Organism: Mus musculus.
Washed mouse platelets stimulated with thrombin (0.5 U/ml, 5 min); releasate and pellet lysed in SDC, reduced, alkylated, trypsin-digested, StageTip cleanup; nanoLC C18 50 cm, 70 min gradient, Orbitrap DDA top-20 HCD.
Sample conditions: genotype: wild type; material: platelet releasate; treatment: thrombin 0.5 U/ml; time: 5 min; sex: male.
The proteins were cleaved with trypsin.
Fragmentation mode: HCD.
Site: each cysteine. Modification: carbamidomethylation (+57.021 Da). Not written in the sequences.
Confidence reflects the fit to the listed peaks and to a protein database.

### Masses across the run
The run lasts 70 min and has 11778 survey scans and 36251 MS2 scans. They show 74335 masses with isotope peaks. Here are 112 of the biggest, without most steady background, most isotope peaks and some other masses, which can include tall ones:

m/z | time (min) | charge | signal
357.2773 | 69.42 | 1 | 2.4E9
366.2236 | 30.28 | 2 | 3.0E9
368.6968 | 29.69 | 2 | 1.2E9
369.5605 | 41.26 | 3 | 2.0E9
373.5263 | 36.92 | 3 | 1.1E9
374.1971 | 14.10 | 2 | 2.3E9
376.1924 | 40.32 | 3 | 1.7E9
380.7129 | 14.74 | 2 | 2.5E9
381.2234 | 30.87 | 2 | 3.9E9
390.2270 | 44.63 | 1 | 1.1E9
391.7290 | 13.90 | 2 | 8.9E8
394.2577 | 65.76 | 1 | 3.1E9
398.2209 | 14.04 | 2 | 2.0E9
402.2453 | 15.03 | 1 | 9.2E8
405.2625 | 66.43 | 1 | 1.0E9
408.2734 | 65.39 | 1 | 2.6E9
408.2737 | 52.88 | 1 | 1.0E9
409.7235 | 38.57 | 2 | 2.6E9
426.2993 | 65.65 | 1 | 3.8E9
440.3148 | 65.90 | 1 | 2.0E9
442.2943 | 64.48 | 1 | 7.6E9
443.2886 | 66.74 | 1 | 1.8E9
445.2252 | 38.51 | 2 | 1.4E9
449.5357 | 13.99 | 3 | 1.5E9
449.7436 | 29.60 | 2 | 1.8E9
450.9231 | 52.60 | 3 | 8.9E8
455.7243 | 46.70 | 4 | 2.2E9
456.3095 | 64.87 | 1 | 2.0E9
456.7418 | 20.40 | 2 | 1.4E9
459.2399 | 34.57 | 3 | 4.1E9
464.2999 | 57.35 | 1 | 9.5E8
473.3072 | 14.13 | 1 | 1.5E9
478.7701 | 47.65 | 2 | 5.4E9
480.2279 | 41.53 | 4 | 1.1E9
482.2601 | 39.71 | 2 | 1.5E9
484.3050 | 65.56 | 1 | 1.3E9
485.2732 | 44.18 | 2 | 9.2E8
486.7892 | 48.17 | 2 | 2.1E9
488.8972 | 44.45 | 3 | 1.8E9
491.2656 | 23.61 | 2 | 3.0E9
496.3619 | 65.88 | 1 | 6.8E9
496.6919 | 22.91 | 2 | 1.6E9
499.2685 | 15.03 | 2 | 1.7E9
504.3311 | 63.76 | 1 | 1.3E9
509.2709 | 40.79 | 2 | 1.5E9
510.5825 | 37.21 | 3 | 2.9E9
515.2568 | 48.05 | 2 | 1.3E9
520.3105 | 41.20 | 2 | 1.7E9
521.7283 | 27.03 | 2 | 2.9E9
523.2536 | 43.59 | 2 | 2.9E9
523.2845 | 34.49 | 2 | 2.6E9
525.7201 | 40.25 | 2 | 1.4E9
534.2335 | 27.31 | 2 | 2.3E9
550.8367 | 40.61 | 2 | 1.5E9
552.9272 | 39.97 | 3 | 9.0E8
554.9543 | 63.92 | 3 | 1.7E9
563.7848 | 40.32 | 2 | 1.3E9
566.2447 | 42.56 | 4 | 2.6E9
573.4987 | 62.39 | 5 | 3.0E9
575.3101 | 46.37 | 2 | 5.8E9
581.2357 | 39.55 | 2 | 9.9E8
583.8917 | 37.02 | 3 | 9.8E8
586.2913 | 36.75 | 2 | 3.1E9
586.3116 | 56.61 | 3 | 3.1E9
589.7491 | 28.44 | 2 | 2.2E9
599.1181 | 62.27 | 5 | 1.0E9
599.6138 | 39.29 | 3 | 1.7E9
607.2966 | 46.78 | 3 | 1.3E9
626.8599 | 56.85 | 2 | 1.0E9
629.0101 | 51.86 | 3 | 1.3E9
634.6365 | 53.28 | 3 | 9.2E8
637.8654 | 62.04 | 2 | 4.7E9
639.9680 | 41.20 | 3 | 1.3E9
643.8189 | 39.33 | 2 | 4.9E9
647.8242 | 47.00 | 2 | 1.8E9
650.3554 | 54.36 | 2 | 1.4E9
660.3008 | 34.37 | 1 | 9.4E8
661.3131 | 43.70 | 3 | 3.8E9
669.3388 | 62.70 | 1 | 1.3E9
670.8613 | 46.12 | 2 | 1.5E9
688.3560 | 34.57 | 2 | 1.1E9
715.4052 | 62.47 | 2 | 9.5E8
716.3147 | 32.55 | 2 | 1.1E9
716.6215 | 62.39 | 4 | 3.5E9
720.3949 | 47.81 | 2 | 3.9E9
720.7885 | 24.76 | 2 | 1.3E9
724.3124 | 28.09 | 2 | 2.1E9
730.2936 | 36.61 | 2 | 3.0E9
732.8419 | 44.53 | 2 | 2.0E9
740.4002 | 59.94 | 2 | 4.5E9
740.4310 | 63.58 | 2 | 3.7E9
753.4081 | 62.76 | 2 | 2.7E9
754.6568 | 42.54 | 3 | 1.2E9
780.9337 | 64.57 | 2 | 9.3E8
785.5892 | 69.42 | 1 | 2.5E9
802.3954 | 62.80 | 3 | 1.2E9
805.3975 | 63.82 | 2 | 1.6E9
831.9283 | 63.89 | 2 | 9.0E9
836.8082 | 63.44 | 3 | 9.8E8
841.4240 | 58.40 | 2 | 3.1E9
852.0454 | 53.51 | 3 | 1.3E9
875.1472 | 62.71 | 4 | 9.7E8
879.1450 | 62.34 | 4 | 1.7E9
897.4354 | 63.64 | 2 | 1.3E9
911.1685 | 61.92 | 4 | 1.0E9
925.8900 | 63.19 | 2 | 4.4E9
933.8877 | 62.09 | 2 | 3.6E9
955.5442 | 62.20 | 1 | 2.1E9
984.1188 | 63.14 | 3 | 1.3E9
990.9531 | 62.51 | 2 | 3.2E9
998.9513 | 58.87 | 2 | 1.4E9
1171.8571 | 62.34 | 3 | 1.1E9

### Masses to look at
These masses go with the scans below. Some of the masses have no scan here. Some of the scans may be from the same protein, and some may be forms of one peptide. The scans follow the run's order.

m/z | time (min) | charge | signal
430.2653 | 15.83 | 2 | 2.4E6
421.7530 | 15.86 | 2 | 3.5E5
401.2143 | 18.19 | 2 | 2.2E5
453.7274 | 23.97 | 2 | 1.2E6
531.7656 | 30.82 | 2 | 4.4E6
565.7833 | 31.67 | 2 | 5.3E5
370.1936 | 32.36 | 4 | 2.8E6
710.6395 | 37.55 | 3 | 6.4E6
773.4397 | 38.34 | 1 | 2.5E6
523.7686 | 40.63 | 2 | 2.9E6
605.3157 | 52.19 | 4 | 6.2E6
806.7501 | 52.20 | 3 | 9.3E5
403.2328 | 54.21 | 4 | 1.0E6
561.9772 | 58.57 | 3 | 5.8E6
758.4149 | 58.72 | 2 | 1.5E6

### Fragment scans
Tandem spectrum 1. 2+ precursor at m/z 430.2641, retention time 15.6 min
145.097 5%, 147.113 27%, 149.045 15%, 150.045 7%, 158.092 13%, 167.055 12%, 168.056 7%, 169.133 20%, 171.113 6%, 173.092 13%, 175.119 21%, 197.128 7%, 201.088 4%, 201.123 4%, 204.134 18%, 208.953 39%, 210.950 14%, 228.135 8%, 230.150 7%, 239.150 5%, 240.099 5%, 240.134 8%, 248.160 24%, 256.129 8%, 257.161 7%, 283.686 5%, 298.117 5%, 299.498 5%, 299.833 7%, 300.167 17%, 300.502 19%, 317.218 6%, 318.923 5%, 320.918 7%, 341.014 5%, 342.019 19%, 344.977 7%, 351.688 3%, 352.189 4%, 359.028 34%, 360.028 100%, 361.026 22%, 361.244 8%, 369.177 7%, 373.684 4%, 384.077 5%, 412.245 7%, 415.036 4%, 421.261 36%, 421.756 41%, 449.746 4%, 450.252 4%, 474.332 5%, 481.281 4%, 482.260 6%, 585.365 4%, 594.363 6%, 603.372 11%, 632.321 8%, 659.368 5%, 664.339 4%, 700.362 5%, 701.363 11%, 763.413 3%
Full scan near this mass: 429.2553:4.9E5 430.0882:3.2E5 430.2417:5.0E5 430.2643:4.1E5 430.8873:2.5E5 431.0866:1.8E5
Assigned peaks: 147.113 is y1 +K | 248.160 is y2 +T | 361.244 is y3 +L | 474.332 is y4 +I | 603.372 is y5 +E | 257.161 is b2 +QK | 230.150 is y2-H2O | 585.365 is y5-H2O | 239.150 is b2-H2O | 240.134 is b2-NH3 | 369.177 is b3-NH3 | 481.281 is b4-H2O | 482.260 is b4-NH3 | 594.363 is b5-H2O | 421.261 is prec-H2O^2+ | 421.756 is prec-NH3^2+
Interpretation: QKEILTK, 99%
Protein: Apolipoprotein C-I (Apoc1, P34928)

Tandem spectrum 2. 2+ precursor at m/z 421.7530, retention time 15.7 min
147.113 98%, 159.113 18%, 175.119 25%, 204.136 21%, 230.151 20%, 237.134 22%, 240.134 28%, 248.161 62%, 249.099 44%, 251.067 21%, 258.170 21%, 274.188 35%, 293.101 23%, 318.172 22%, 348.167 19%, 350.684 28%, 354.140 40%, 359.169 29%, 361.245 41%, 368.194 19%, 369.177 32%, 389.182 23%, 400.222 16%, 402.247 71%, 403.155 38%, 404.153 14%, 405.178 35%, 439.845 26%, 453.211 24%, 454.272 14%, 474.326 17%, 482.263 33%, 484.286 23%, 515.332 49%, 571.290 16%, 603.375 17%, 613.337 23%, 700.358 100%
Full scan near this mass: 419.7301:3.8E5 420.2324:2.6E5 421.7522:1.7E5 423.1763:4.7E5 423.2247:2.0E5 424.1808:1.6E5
Against scan 1, the neutral mass is about 17.02 Da lighter. Shared peaks include that scan's y1, y2, y3, y4 and y5. Shifted by that mass: that scan's b2 to 240.134.
Assigned peaks: 147.113 is y1 +K | 248.161 is y2 +T | 361.245 is y3 +L | 474.326 is y4 +I | 603.375 is y5 +E | 240.134 is b2 +(pyro)-QK | 369.177 is b3 +E | 482.263 is b4 +I | 230.151 is y2-H2O
Interpretation: (pyro)-QKEILTK, 99%
Protein: Apolipoprotein C-I (Apoc1, P34928)

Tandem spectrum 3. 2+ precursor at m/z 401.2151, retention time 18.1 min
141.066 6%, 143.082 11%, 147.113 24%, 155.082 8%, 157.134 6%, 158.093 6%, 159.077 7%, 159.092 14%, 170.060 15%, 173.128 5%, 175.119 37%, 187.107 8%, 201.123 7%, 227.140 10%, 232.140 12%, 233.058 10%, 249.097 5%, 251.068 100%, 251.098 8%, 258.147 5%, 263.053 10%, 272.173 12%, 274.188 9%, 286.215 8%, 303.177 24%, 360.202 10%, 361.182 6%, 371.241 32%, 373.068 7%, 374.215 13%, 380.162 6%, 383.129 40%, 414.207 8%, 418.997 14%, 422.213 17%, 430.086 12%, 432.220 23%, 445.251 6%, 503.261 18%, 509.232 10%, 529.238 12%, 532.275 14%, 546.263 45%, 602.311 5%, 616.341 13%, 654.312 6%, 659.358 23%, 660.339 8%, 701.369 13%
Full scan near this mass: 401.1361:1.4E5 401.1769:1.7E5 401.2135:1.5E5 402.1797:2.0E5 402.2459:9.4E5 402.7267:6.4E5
Assigned peaks: 175.119 is y1 +R | 232.140 is y2 +G | 361.182 is y3 +E | 432.220 is y4 +A | 546.263 is y5 +N | 143.082 is b2 +AA | 158.093 is y1-NH3 | 414.207 is y4-H2O | 529.238 is y5-NH3
Interpretation: AALNAEGR, 99%
Protein: Sucrase-isomaltase, intestinal (Mgam, A0A571BF69)

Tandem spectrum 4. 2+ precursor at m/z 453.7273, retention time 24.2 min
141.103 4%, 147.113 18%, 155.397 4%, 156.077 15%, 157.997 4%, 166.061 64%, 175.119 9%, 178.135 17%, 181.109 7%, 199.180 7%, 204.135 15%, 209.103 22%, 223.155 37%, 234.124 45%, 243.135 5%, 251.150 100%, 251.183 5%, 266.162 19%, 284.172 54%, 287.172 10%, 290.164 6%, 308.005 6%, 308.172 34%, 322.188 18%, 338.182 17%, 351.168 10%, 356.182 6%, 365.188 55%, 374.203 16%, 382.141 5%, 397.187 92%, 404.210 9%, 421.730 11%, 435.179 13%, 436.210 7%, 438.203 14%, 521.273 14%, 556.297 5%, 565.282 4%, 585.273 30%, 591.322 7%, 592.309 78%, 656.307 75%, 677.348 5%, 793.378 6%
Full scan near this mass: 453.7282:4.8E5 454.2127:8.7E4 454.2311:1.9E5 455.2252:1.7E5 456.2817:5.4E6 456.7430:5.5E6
Assigned peaks: 147.113 is y1 +K | 204.135 is y2 +G | 351.168 is y3 +M(ox) | 438.203 is y4 +S | 585.273 is y5 +F | 656.307 is y6 +A | 793.378 is y7 +H | 397.187 is y7^2+ | 251.150 is b2 +LH | 322.188 is b3 +A | 556.297 is b5 +FS | 287.172 is y3-CH4SO | 374.203 is y4-CH4SO | 521.273 is y5-CH4SO | 592.309 is y6-CH4SO | 365.188 is y7-CH4SO^2+ | 223.155 is a2 | 421.730 is prec-CH4SO^2+ | 181.109 is int. HA-CO | 209.103 is int. HA
Interpretation: LHAFSM(ox)GK, 99%
Protein: Mannose-binding protein A (Mbl1, P39039)

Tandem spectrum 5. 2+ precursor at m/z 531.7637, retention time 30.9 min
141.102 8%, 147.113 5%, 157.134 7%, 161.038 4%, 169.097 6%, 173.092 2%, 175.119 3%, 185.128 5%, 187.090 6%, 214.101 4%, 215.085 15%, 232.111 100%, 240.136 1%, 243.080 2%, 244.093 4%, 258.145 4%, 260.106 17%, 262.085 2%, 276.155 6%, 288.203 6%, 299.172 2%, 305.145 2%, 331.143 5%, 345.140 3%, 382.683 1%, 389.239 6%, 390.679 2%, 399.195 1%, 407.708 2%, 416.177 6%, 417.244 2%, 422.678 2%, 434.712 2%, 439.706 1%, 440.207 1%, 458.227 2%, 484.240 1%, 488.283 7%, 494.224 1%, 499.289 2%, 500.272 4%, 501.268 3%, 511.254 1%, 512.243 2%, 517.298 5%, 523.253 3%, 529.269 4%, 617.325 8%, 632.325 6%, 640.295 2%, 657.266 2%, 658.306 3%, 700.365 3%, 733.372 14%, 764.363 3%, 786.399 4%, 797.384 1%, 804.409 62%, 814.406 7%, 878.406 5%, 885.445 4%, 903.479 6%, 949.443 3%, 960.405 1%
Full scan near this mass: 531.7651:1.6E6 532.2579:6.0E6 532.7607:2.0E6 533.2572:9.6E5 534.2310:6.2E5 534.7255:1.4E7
Assigned peaks: 175.119 is y1 +R | 288.203 is y2 +I | 417.244 is y3 +E | 488.283 is y4 +A | 617.325 is y5 +E | 764.363 is y6 +M(ox) | 382.683 is y6^2+ | 878.406 is y7 +N | 439.706 is y7^2+ | 949.443 is y8 +A | 185.128 is b2 +LA | 299.172 is b3 +N | 700.365 is y6-CH4SO | 814.406 is y7-CH4SO | 407.708 is y7-CH4SO^2+ | 885.445 is y8-CH4SO | 511.254 is b5-CH4SO | 157.134 is a2 | 523.253 is prec-NH3^2+ | 440.207 is y7^2+ M+1
Interpretation: LANM(ox)EAEIR, 90%
Protein: Mannose-binding protein A (Mbl1, P39039)

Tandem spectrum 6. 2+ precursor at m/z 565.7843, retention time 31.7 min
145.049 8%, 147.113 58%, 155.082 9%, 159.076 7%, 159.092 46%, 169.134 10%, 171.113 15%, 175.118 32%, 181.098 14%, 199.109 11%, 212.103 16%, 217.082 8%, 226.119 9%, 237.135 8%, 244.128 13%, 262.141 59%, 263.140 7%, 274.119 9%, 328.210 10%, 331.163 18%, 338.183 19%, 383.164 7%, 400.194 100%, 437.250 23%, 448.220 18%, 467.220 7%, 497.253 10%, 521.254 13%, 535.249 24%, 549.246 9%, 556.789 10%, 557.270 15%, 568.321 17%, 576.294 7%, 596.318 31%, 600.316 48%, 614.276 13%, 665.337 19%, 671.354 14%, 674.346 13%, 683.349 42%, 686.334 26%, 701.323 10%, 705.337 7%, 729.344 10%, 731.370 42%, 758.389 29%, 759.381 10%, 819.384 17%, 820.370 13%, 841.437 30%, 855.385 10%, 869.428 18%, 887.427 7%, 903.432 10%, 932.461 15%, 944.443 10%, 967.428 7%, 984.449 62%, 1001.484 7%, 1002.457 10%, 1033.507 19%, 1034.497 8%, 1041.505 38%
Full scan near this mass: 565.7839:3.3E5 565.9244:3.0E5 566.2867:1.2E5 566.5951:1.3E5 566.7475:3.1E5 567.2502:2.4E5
Assigned peaks: 147.113 is y1 +K | 262.141 is y2 +D | 448.220 is y3 +W | 535.249 is y4 +S | 731.370 is y6 +PV | 400.194 is b3 +RQD | 497.253 is b4 +P | 596.318 is b5 +V | 683.349 is b6 +S | 869.428 is b7 +W | 984.449 is b8 +D | 244.128 is y2-H2O | 383.164 is b3-NH3 | 665.337 is b6-H2O | 967.428 is b8-NH3 | 568.321 is a5 | 841.437 is a7 | 557.270 is prec-NH3^2+ | 274.119 is int. SW | 159.092 is W immonium
Interpretation: RQDPVSWDK, 99%
Protein: Sucrase-isomaltase, intestinal (Mgam, A0A571BF69)

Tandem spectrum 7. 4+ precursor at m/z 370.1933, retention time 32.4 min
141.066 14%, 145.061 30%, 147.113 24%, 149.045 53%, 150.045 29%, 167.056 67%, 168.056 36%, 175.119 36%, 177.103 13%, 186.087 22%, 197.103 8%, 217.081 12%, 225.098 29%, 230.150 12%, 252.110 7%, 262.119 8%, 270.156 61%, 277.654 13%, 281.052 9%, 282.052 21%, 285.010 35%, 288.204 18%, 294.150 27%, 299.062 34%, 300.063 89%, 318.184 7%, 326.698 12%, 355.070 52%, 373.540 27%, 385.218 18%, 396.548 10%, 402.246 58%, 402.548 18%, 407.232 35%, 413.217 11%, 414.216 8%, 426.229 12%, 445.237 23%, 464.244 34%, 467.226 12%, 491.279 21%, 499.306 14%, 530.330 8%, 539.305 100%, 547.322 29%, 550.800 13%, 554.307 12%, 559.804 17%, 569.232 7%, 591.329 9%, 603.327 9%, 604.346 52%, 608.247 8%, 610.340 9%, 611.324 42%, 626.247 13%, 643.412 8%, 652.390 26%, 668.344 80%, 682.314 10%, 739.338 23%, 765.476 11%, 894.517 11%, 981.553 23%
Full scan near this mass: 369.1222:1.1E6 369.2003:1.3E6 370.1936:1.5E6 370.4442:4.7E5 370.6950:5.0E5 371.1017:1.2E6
Assigned peaks: 175.119 is y1 +R | 288.204 is y2 +L | 402.246 is y3 +N | 539.305 is y4 +H | 270.156 is y4^2+ | 652.390 is y5 +I | 326.698 is y5^2+ | 765.476 is y6 +L | 894.517 is y7 +E | 981.553 is y8 +S | 491.279 is y8^2+ | 559.804 is y9^2+ +H | 373.540 is y9^3+ | 603.327 is y10^2+ +S | 402.548 is y10^3+ | 426.229 is y11^3+ +A | 445.237 is y12^3+ +G | 464.244 is y13^3+ +G | 145.061 is b2 +SG | 385.218 is y3-NH3 | 318.184 is y5-NH3^2+ | 550.800 is y9-H2O^2+ | 186.087 is int. GGA | 467.226 is int. HSEL
Interpretation: SGGASHSELIHNLR, 99%
Protein: Protein-L-isoaspartate(D-aspartate) O-methyltransferase (Pcmt1, P23506)

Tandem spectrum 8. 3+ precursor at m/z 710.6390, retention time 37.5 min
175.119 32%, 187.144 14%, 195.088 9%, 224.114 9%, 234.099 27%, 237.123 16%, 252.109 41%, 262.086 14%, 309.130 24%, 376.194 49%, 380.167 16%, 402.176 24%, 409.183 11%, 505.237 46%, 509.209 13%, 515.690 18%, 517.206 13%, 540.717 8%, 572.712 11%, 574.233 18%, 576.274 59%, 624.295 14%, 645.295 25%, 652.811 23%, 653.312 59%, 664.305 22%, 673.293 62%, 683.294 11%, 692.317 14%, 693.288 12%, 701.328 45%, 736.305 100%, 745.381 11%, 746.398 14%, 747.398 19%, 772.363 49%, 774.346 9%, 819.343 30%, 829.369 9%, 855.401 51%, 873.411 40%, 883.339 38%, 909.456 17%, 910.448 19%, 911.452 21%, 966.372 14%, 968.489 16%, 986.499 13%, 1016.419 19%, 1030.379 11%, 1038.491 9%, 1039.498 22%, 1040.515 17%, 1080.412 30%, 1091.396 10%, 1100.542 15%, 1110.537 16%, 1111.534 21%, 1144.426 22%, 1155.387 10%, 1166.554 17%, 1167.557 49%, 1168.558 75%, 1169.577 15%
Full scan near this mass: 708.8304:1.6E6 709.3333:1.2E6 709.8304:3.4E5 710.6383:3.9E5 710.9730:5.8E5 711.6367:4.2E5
Assigned peaks: 175.119 is y1 +R | 376.194 is y3 +SN | 505.237 is y4 +E | 576.274 is y5 +A | 736.305 is y6 +C | 883.339 is y7 +M(ox) | 1030.379 is y8 +M(ox) | 515.690 is y8^2+ | 1144.426 is y9 +N | 572.712 is y9^2+ | 402.176 is b3 +TYH | 517.206 is b4 +D | 574.233 is b5 +G | 673.293 is b6 +V | 772.363 is b7 +V | 873.411 is b8 +T | 986.499 is b9 +I | 1100.542 is b10 +N | 624.295 is b11^2+ +M(ox) | 819.343 is y7-CH4SO | 966.372 is y8-CH4SO | 540.717 is y9-CH4SO^2+ | 855.401 is b8-H2O | 968.489 is b9-H2O | 237.123 is a2 | 645.295 is a6 | 262.086 is int. NM(ox) | 409.183 is int. HDGV
Interpretation: TYHDGVVTINM(ox)M(ox)CAESNR, 99%
Protein: Complement factor D (Cfd, P03953)

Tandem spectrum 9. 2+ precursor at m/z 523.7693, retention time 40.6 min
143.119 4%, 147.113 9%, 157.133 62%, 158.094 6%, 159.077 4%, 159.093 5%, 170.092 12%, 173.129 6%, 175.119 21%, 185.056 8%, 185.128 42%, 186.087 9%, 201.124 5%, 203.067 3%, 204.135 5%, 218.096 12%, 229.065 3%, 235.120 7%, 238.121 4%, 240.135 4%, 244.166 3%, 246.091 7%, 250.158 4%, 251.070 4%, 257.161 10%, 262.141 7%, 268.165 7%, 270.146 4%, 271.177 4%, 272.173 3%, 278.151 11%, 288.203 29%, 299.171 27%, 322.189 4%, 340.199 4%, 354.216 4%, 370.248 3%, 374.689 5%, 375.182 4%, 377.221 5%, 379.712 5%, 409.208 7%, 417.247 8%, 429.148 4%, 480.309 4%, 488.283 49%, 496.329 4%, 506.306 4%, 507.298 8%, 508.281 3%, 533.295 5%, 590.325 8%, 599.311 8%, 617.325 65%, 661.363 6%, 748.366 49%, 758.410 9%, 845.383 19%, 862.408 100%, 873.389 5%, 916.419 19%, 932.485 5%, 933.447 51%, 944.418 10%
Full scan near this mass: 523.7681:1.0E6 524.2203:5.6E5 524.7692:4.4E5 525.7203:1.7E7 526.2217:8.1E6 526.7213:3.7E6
Against scan 5, this peptide measures about 15.99 Da lighter. Recurring here: that scan's b2, b3, y1, y2, y3, y4 and y5. Shifted by that mass, divided by the ion's charge: that scan's y6 to 748.366, y6^2+ to 374.689, y7 to 862.408, y8 to 933.447.
Assigned peaks: 175.119 is y1 +R | 288.203 is y2 +I | 417.247 is y3 +E | 488.283 is y4 +A | 617.325 is y5 +E | 748.366 is y6 +M | 374.689 is y6^2+ | 862.408 is y7 +N | 933.447 is y8 +A | 185.128 is b2 +LA | 299.171 is b3 +N | 158.094 is y1-NH3 | 599.311 is y5-H2O | 845.383 is y7-NH3 | 916.419 is y8-NH3 | 157.133 is a2 | 271.177 is a3 | 186.087 is int. AN | 218.096 is int. NM-CO | 246.091 is int. NM
Interpretation: LANMEAEIR, 99%
Protein: Mannose-binding protein A (Mbl1, P39039)

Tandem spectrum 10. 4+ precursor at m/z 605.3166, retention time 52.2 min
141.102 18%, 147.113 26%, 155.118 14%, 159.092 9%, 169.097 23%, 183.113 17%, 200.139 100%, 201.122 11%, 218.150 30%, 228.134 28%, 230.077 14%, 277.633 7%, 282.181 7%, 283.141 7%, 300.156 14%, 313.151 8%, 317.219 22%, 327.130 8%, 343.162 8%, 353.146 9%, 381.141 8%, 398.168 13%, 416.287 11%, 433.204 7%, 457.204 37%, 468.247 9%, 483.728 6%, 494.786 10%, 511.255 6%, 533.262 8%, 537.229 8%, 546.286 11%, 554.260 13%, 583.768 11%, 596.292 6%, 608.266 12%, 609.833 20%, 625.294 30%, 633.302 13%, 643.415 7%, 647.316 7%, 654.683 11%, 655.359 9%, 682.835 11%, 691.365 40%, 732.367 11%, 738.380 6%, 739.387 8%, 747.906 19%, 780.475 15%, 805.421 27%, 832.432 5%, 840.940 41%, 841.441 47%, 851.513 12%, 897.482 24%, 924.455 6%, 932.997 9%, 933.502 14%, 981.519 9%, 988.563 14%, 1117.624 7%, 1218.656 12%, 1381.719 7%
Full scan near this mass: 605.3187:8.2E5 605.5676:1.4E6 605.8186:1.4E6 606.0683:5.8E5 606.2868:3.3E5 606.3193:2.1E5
Assigned peaks: 147.113 is y1 +K | 218.150 is y2 +A | 317.219 is y3 +V | 416.287 is y4 +V | 643.415 is y6 +QV | 780.475 is y7 +H | 851.513 is y8 +A | 988.563 is y9 +H | 494.786 is y9^2+ | 1117.624 is y10 +E | 1218.656 is y11 +T | 609.833 is y11^2+ | 1381.719 is y12 +Y | 691.365 is y12^2+ | 747.906 is y13^2+ +I | 805.421 is y14^2+ +D | 840.940 is y15^2+ +A | 897.482 is y16^2+ +I | 932.997 is y17^2+ +A | 981.519 is y18^2+ +P | 654.683 is y18^3+ | 228.134 is b2 +NI | 343.162 is b3 +D | 457.204 is b4 +N | 554.260 is b5 +P | 625.294 is b6 +A | 738.380 is b7 +I | 924.455 is b9 +AD | 201.122 is y2-NH3 | 739.387 is y13-NH3^2+ | 832.432 is y15-NH3^2+ | 537.229 is b5-NH3 | 608.266 is b6-NH3 | 200.139 is a2 | 141.102 is int. PA-CO | 169.097 is int. PA | 230.077 is int. DN | 282.181 is int. PAI | 283.141 is int. NPA | 300.156 is int. IAD | 327.130 is int. DNP | 398.168 is int. DNPA | 468.247 is int. PAIAD | 841.441 is y15^2+ M+1 | 933.502 is y17^2+ M+1
Interpretation: NIDNPAIADIYTEHAHQVVVAK, 99%
Protein: WD repeat-containing protein 1 (Wdr1, O88342)

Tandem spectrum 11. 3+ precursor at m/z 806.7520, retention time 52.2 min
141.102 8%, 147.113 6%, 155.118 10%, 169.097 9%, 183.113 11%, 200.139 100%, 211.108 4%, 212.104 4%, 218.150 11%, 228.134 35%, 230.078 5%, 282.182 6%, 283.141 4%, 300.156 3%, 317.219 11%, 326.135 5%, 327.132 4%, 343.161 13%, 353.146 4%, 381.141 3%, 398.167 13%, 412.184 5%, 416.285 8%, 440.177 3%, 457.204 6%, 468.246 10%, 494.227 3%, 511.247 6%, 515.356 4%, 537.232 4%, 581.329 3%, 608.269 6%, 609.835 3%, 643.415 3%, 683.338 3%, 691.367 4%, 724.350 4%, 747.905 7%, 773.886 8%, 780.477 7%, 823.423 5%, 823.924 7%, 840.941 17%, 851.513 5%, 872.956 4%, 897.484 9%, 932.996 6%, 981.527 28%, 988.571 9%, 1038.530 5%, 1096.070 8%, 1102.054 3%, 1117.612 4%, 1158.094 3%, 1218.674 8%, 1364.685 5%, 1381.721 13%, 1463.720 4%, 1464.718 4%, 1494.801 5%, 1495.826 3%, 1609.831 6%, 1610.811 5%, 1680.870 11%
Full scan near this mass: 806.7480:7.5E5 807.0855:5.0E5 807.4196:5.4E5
Same neutral mass as scan 10, in a different charge state and at about the same time. Shared peaks include scan 10's y11^2+, y12, y12^2+, y13^2+, y15^2+, y16^2+, y17^2+ and y18^2+.
Assigned peaks: 147.113 is y1 +K | 218.150 is y2 +A | 317.219 is y3 +V | 416.285 is y4 +V | 515.356 is y5 +V | 643.415 is y6 +Q | 780.477 is y7 +H | 851.513 is y8 +A | 988.571 is y9 +H | 1117.612 is y10 +E | 1218.674 is y11 +T | 609.835 is y11^2+ | 1381.721 is y12 +Y | 691.367 is y12^2+ | 1494.801 is y13 +I | 747.905 is y13^2+ | 1609.831 is y14 +D | 1680.870 is y15 +A | 840.941 is y15^2+ | 897.484 is y16^2+ +I | 932.996 is y17^2+ +A | 981.527 is y18^2+ +P | 1096.070 is y20^2+ +DN | 228.134 is b2 +NI | 343.161 is b3 +D | 457.204 is b4 +N | 1364.685 is y12-NH3 | 211.108 is b2-NH3 | 326.135 is b3-NH3 | 440.177 is b4-NH3 | 537.232 is b5-NH3 | 608.269 is b6-NH3 | 200.139 is a2 | 141.102 is int. PA-CO | 169.097 is int. PA | 212.104 is int. NP | 230.078 is int. DN | 282.182 is int. PAI | 283.141 is int. NPA | 300.156 is int. IAD | 327.132 is int. DNP | 398.167 is int. DNPA | 468.246 is int. PAIAD | 581.329 is int. PAIADI
Interpretation: NIDNPAIADIYTEHAHQVVVAK, 99%
Protein: WD repeat-containing protein 1 (Wdr1, O88342)

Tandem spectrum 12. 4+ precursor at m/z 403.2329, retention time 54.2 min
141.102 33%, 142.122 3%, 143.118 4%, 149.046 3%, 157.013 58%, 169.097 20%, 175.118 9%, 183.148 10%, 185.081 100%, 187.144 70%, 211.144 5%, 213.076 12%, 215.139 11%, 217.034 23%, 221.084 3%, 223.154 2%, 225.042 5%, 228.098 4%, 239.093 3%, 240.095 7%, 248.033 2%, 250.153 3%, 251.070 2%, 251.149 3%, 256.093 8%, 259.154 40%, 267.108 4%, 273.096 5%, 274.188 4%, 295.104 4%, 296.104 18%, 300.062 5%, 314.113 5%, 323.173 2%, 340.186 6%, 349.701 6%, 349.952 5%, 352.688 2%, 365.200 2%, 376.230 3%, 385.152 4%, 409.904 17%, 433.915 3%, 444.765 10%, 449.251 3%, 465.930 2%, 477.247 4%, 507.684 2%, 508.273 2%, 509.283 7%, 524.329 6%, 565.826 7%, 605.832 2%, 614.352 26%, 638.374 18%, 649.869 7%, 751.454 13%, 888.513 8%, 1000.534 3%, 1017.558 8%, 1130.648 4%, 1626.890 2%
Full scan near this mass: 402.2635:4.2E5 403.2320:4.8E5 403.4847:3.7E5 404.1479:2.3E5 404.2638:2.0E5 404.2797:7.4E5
Assigned peaks: 175.118 is y1 +R | 274.188 is y2 +V | 524.329 is y4 +LH | 638.374 is y5 +N | 751.454 is y6 +I | 376.230 is y6^2+ | 888.513 is y7 +H | 444.765 is y7^2+ | 1017.558 is y8 +E | 509.283 is y8^2+ | 1130.648 is y9 +L | 565.826 is y9^2+ | 614.352 is y10^2+ +P | 409.904 is y10^3+ | 649.869 is y11^2+ +A | 465.930 is y12^3+ +P | 349.701 is y12^4+ | 215.139 is b2 +TL | 1000.534 is y8-NH3 | 605.832 is y10-NH3^2+ | 187.144 is a2 | 340.186 is int. PLE | 477.247 is int. PLEH | 508.273 is int. PAPLE | 349.952 is y12^4+ M+1
Interpretation: TLPAPLEHINLHVR, 99%
Protein: Sucrase-isomaltase, intestinal (Mgam, A0A571BF69)

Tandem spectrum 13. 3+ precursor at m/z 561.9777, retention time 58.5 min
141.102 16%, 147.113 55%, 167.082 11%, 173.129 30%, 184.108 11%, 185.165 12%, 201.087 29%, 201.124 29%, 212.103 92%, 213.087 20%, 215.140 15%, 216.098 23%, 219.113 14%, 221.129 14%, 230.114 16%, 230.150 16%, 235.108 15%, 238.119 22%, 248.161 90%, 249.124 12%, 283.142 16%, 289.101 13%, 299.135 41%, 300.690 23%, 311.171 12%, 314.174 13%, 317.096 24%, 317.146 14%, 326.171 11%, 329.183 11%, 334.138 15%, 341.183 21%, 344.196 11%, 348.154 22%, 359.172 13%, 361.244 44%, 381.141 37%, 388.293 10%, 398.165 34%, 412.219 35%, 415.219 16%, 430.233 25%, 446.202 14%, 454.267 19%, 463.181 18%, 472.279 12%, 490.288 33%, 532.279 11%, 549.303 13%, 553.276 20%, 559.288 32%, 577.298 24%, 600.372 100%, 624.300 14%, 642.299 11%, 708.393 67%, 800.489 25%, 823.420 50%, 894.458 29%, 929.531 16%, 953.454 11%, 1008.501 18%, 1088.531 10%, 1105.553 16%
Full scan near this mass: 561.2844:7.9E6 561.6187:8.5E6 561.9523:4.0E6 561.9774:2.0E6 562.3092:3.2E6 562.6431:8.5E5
Assigned peaks: 147.113 is y1 +K | 388.293 is y3 +KL | 600.372 is y5 +PD | 300.690 is y5^2+ | 800.489 is y7 +SI | 929.531 is y8 +E | 624.300 is b7-H2O | 953.454 is b10-H2O | 141.102 is a2
Interpretation: APDLSGTLESIPDKLK, 85%
Protein: Apolipoprotein C-I (Apoc1, P34928)

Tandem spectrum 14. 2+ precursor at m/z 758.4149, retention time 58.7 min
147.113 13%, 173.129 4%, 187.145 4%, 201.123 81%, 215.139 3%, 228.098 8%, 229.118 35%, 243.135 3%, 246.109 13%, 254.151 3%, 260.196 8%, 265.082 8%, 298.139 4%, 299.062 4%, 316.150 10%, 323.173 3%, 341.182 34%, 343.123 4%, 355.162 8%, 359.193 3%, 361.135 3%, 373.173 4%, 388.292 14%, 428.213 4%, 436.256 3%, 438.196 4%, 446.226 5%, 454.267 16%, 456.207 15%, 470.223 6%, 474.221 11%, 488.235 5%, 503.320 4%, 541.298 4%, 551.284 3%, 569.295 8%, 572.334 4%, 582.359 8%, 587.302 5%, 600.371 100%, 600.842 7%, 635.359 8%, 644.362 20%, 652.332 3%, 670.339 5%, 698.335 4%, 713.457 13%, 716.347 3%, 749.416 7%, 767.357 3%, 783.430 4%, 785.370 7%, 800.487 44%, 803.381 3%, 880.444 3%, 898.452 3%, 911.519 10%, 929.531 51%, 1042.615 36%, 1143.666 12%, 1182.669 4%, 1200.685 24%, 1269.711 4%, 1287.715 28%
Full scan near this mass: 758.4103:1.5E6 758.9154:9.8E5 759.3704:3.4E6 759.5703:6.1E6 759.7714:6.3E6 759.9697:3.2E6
Against scan 13, the neutral mass is about 168.10 Da lighter. Shared peaks include that scan's y1, y3, y5, y7 and y8.
Assigned peaks: 147.113 is y1 +K | 260.196 is y2 +L | 388.292 is y3 +K | 503.320 is y4 +D | 600.371 is y5 +P | 713.457 is y6 +I | 800.487 is y7 +S | 929.531 is y8 +E | 1042.615 is y9 +L | 1143.666 is y10 +T | 572.334 is y10^2+ | 1200.685 is y11 +G | 600.842 is y11^2+ | 1287.715 is y12 +S | 644.362 is y12^2+ | 229.118 is b2 +DL | 316.150 is b3 +S | 373.173 is b4 +G | 474.221 is b5 +T | 587.302 is b6 +L | 716.347 is b7 +E | 803.381 is b8 +S | 582.359 is y5-H2O | 911.519 is y8-H2O | 1182.669 is y11-H2O | 1269.711 is y12-H2O | 635.359 is y12-H2O^2+ | 298.139 is b3-H2O | 355.162 is b4-H2O | 456.207 is b5-H2O | 569.295 is b6-H2O | 698.335 is b7-H2O | 785.370 is b8-H2O | 898.452 is b9-H2O | 201.123 is a2 | 446.226 is a5 | 749.416 is prec-H2O^2+ | 187.145 is int. TL-CO | 215.139 is int. TL | 228.098 is int. SGT-H2O | 243.135 is int. LE | 246.109 is int. SGT | 341.182 is int. PDK | 359.193 is int. LSGT | 454.267 is int. IPDK
Interpretation: DLSGTLESIPDKLK, 99%
Protein: Apolipoprotein C-I (Apoc1, P34928)

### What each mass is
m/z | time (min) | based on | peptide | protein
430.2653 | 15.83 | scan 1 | QKEILTK | Apoc1
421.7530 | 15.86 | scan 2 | (pyro)-QKEILTK | Apoc1
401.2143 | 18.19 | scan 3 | AALNAEGR | Mgam
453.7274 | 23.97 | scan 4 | LHAFSM(ox)GK | Mbl1
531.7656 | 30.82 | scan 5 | LANM(ox)EAEIR | Mbl1
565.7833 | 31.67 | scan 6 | RQDPVSWDK | Mgam
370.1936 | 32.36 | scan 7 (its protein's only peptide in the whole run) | SGGASHSELIHNLR | Pcmt1 (rests on one peptide)
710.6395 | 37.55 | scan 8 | TYHDGVVTINM(ox)M(ox)CAESNR | Cfd
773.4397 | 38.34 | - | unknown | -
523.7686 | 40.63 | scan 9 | LANMEAEIR | Mbl1
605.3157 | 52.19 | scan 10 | NIDNPAIADIYTEHAHQVVVAK | Wdr1
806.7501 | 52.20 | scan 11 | NIDNPAIADIYTEHAHQVVVAK | Wdr1
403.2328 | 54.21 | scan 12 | TLPAPLEHINLHVR | Mgam
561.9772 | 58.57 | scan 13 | APDLSGTLESIPDKLK | Apoc1
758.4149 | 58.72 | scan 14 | DLSGTLESIPDKLK | Apoc1

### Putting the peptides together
- Scans 1, 2, 13 and 14: 3 peptides of Apolipoprotein C-I (Apoc1, P34928). These scans cover residues 27-42 and 61-67 of its 88 residues.
- Scans 3, 6 and 12: 3 peptides of Sucrase-isomaltase, intestinal (Mgam, A0A571BF69). These scans cover residues 1565-1573, 1672-1685 and 3501-3508 of its 3616 residues.
- Scans 4, 5 and 9: 2 peptides of Mannose-binding protein A (Mbl1, P39039). These scans cover residues 96-104 and 116-123 of its 239 residues.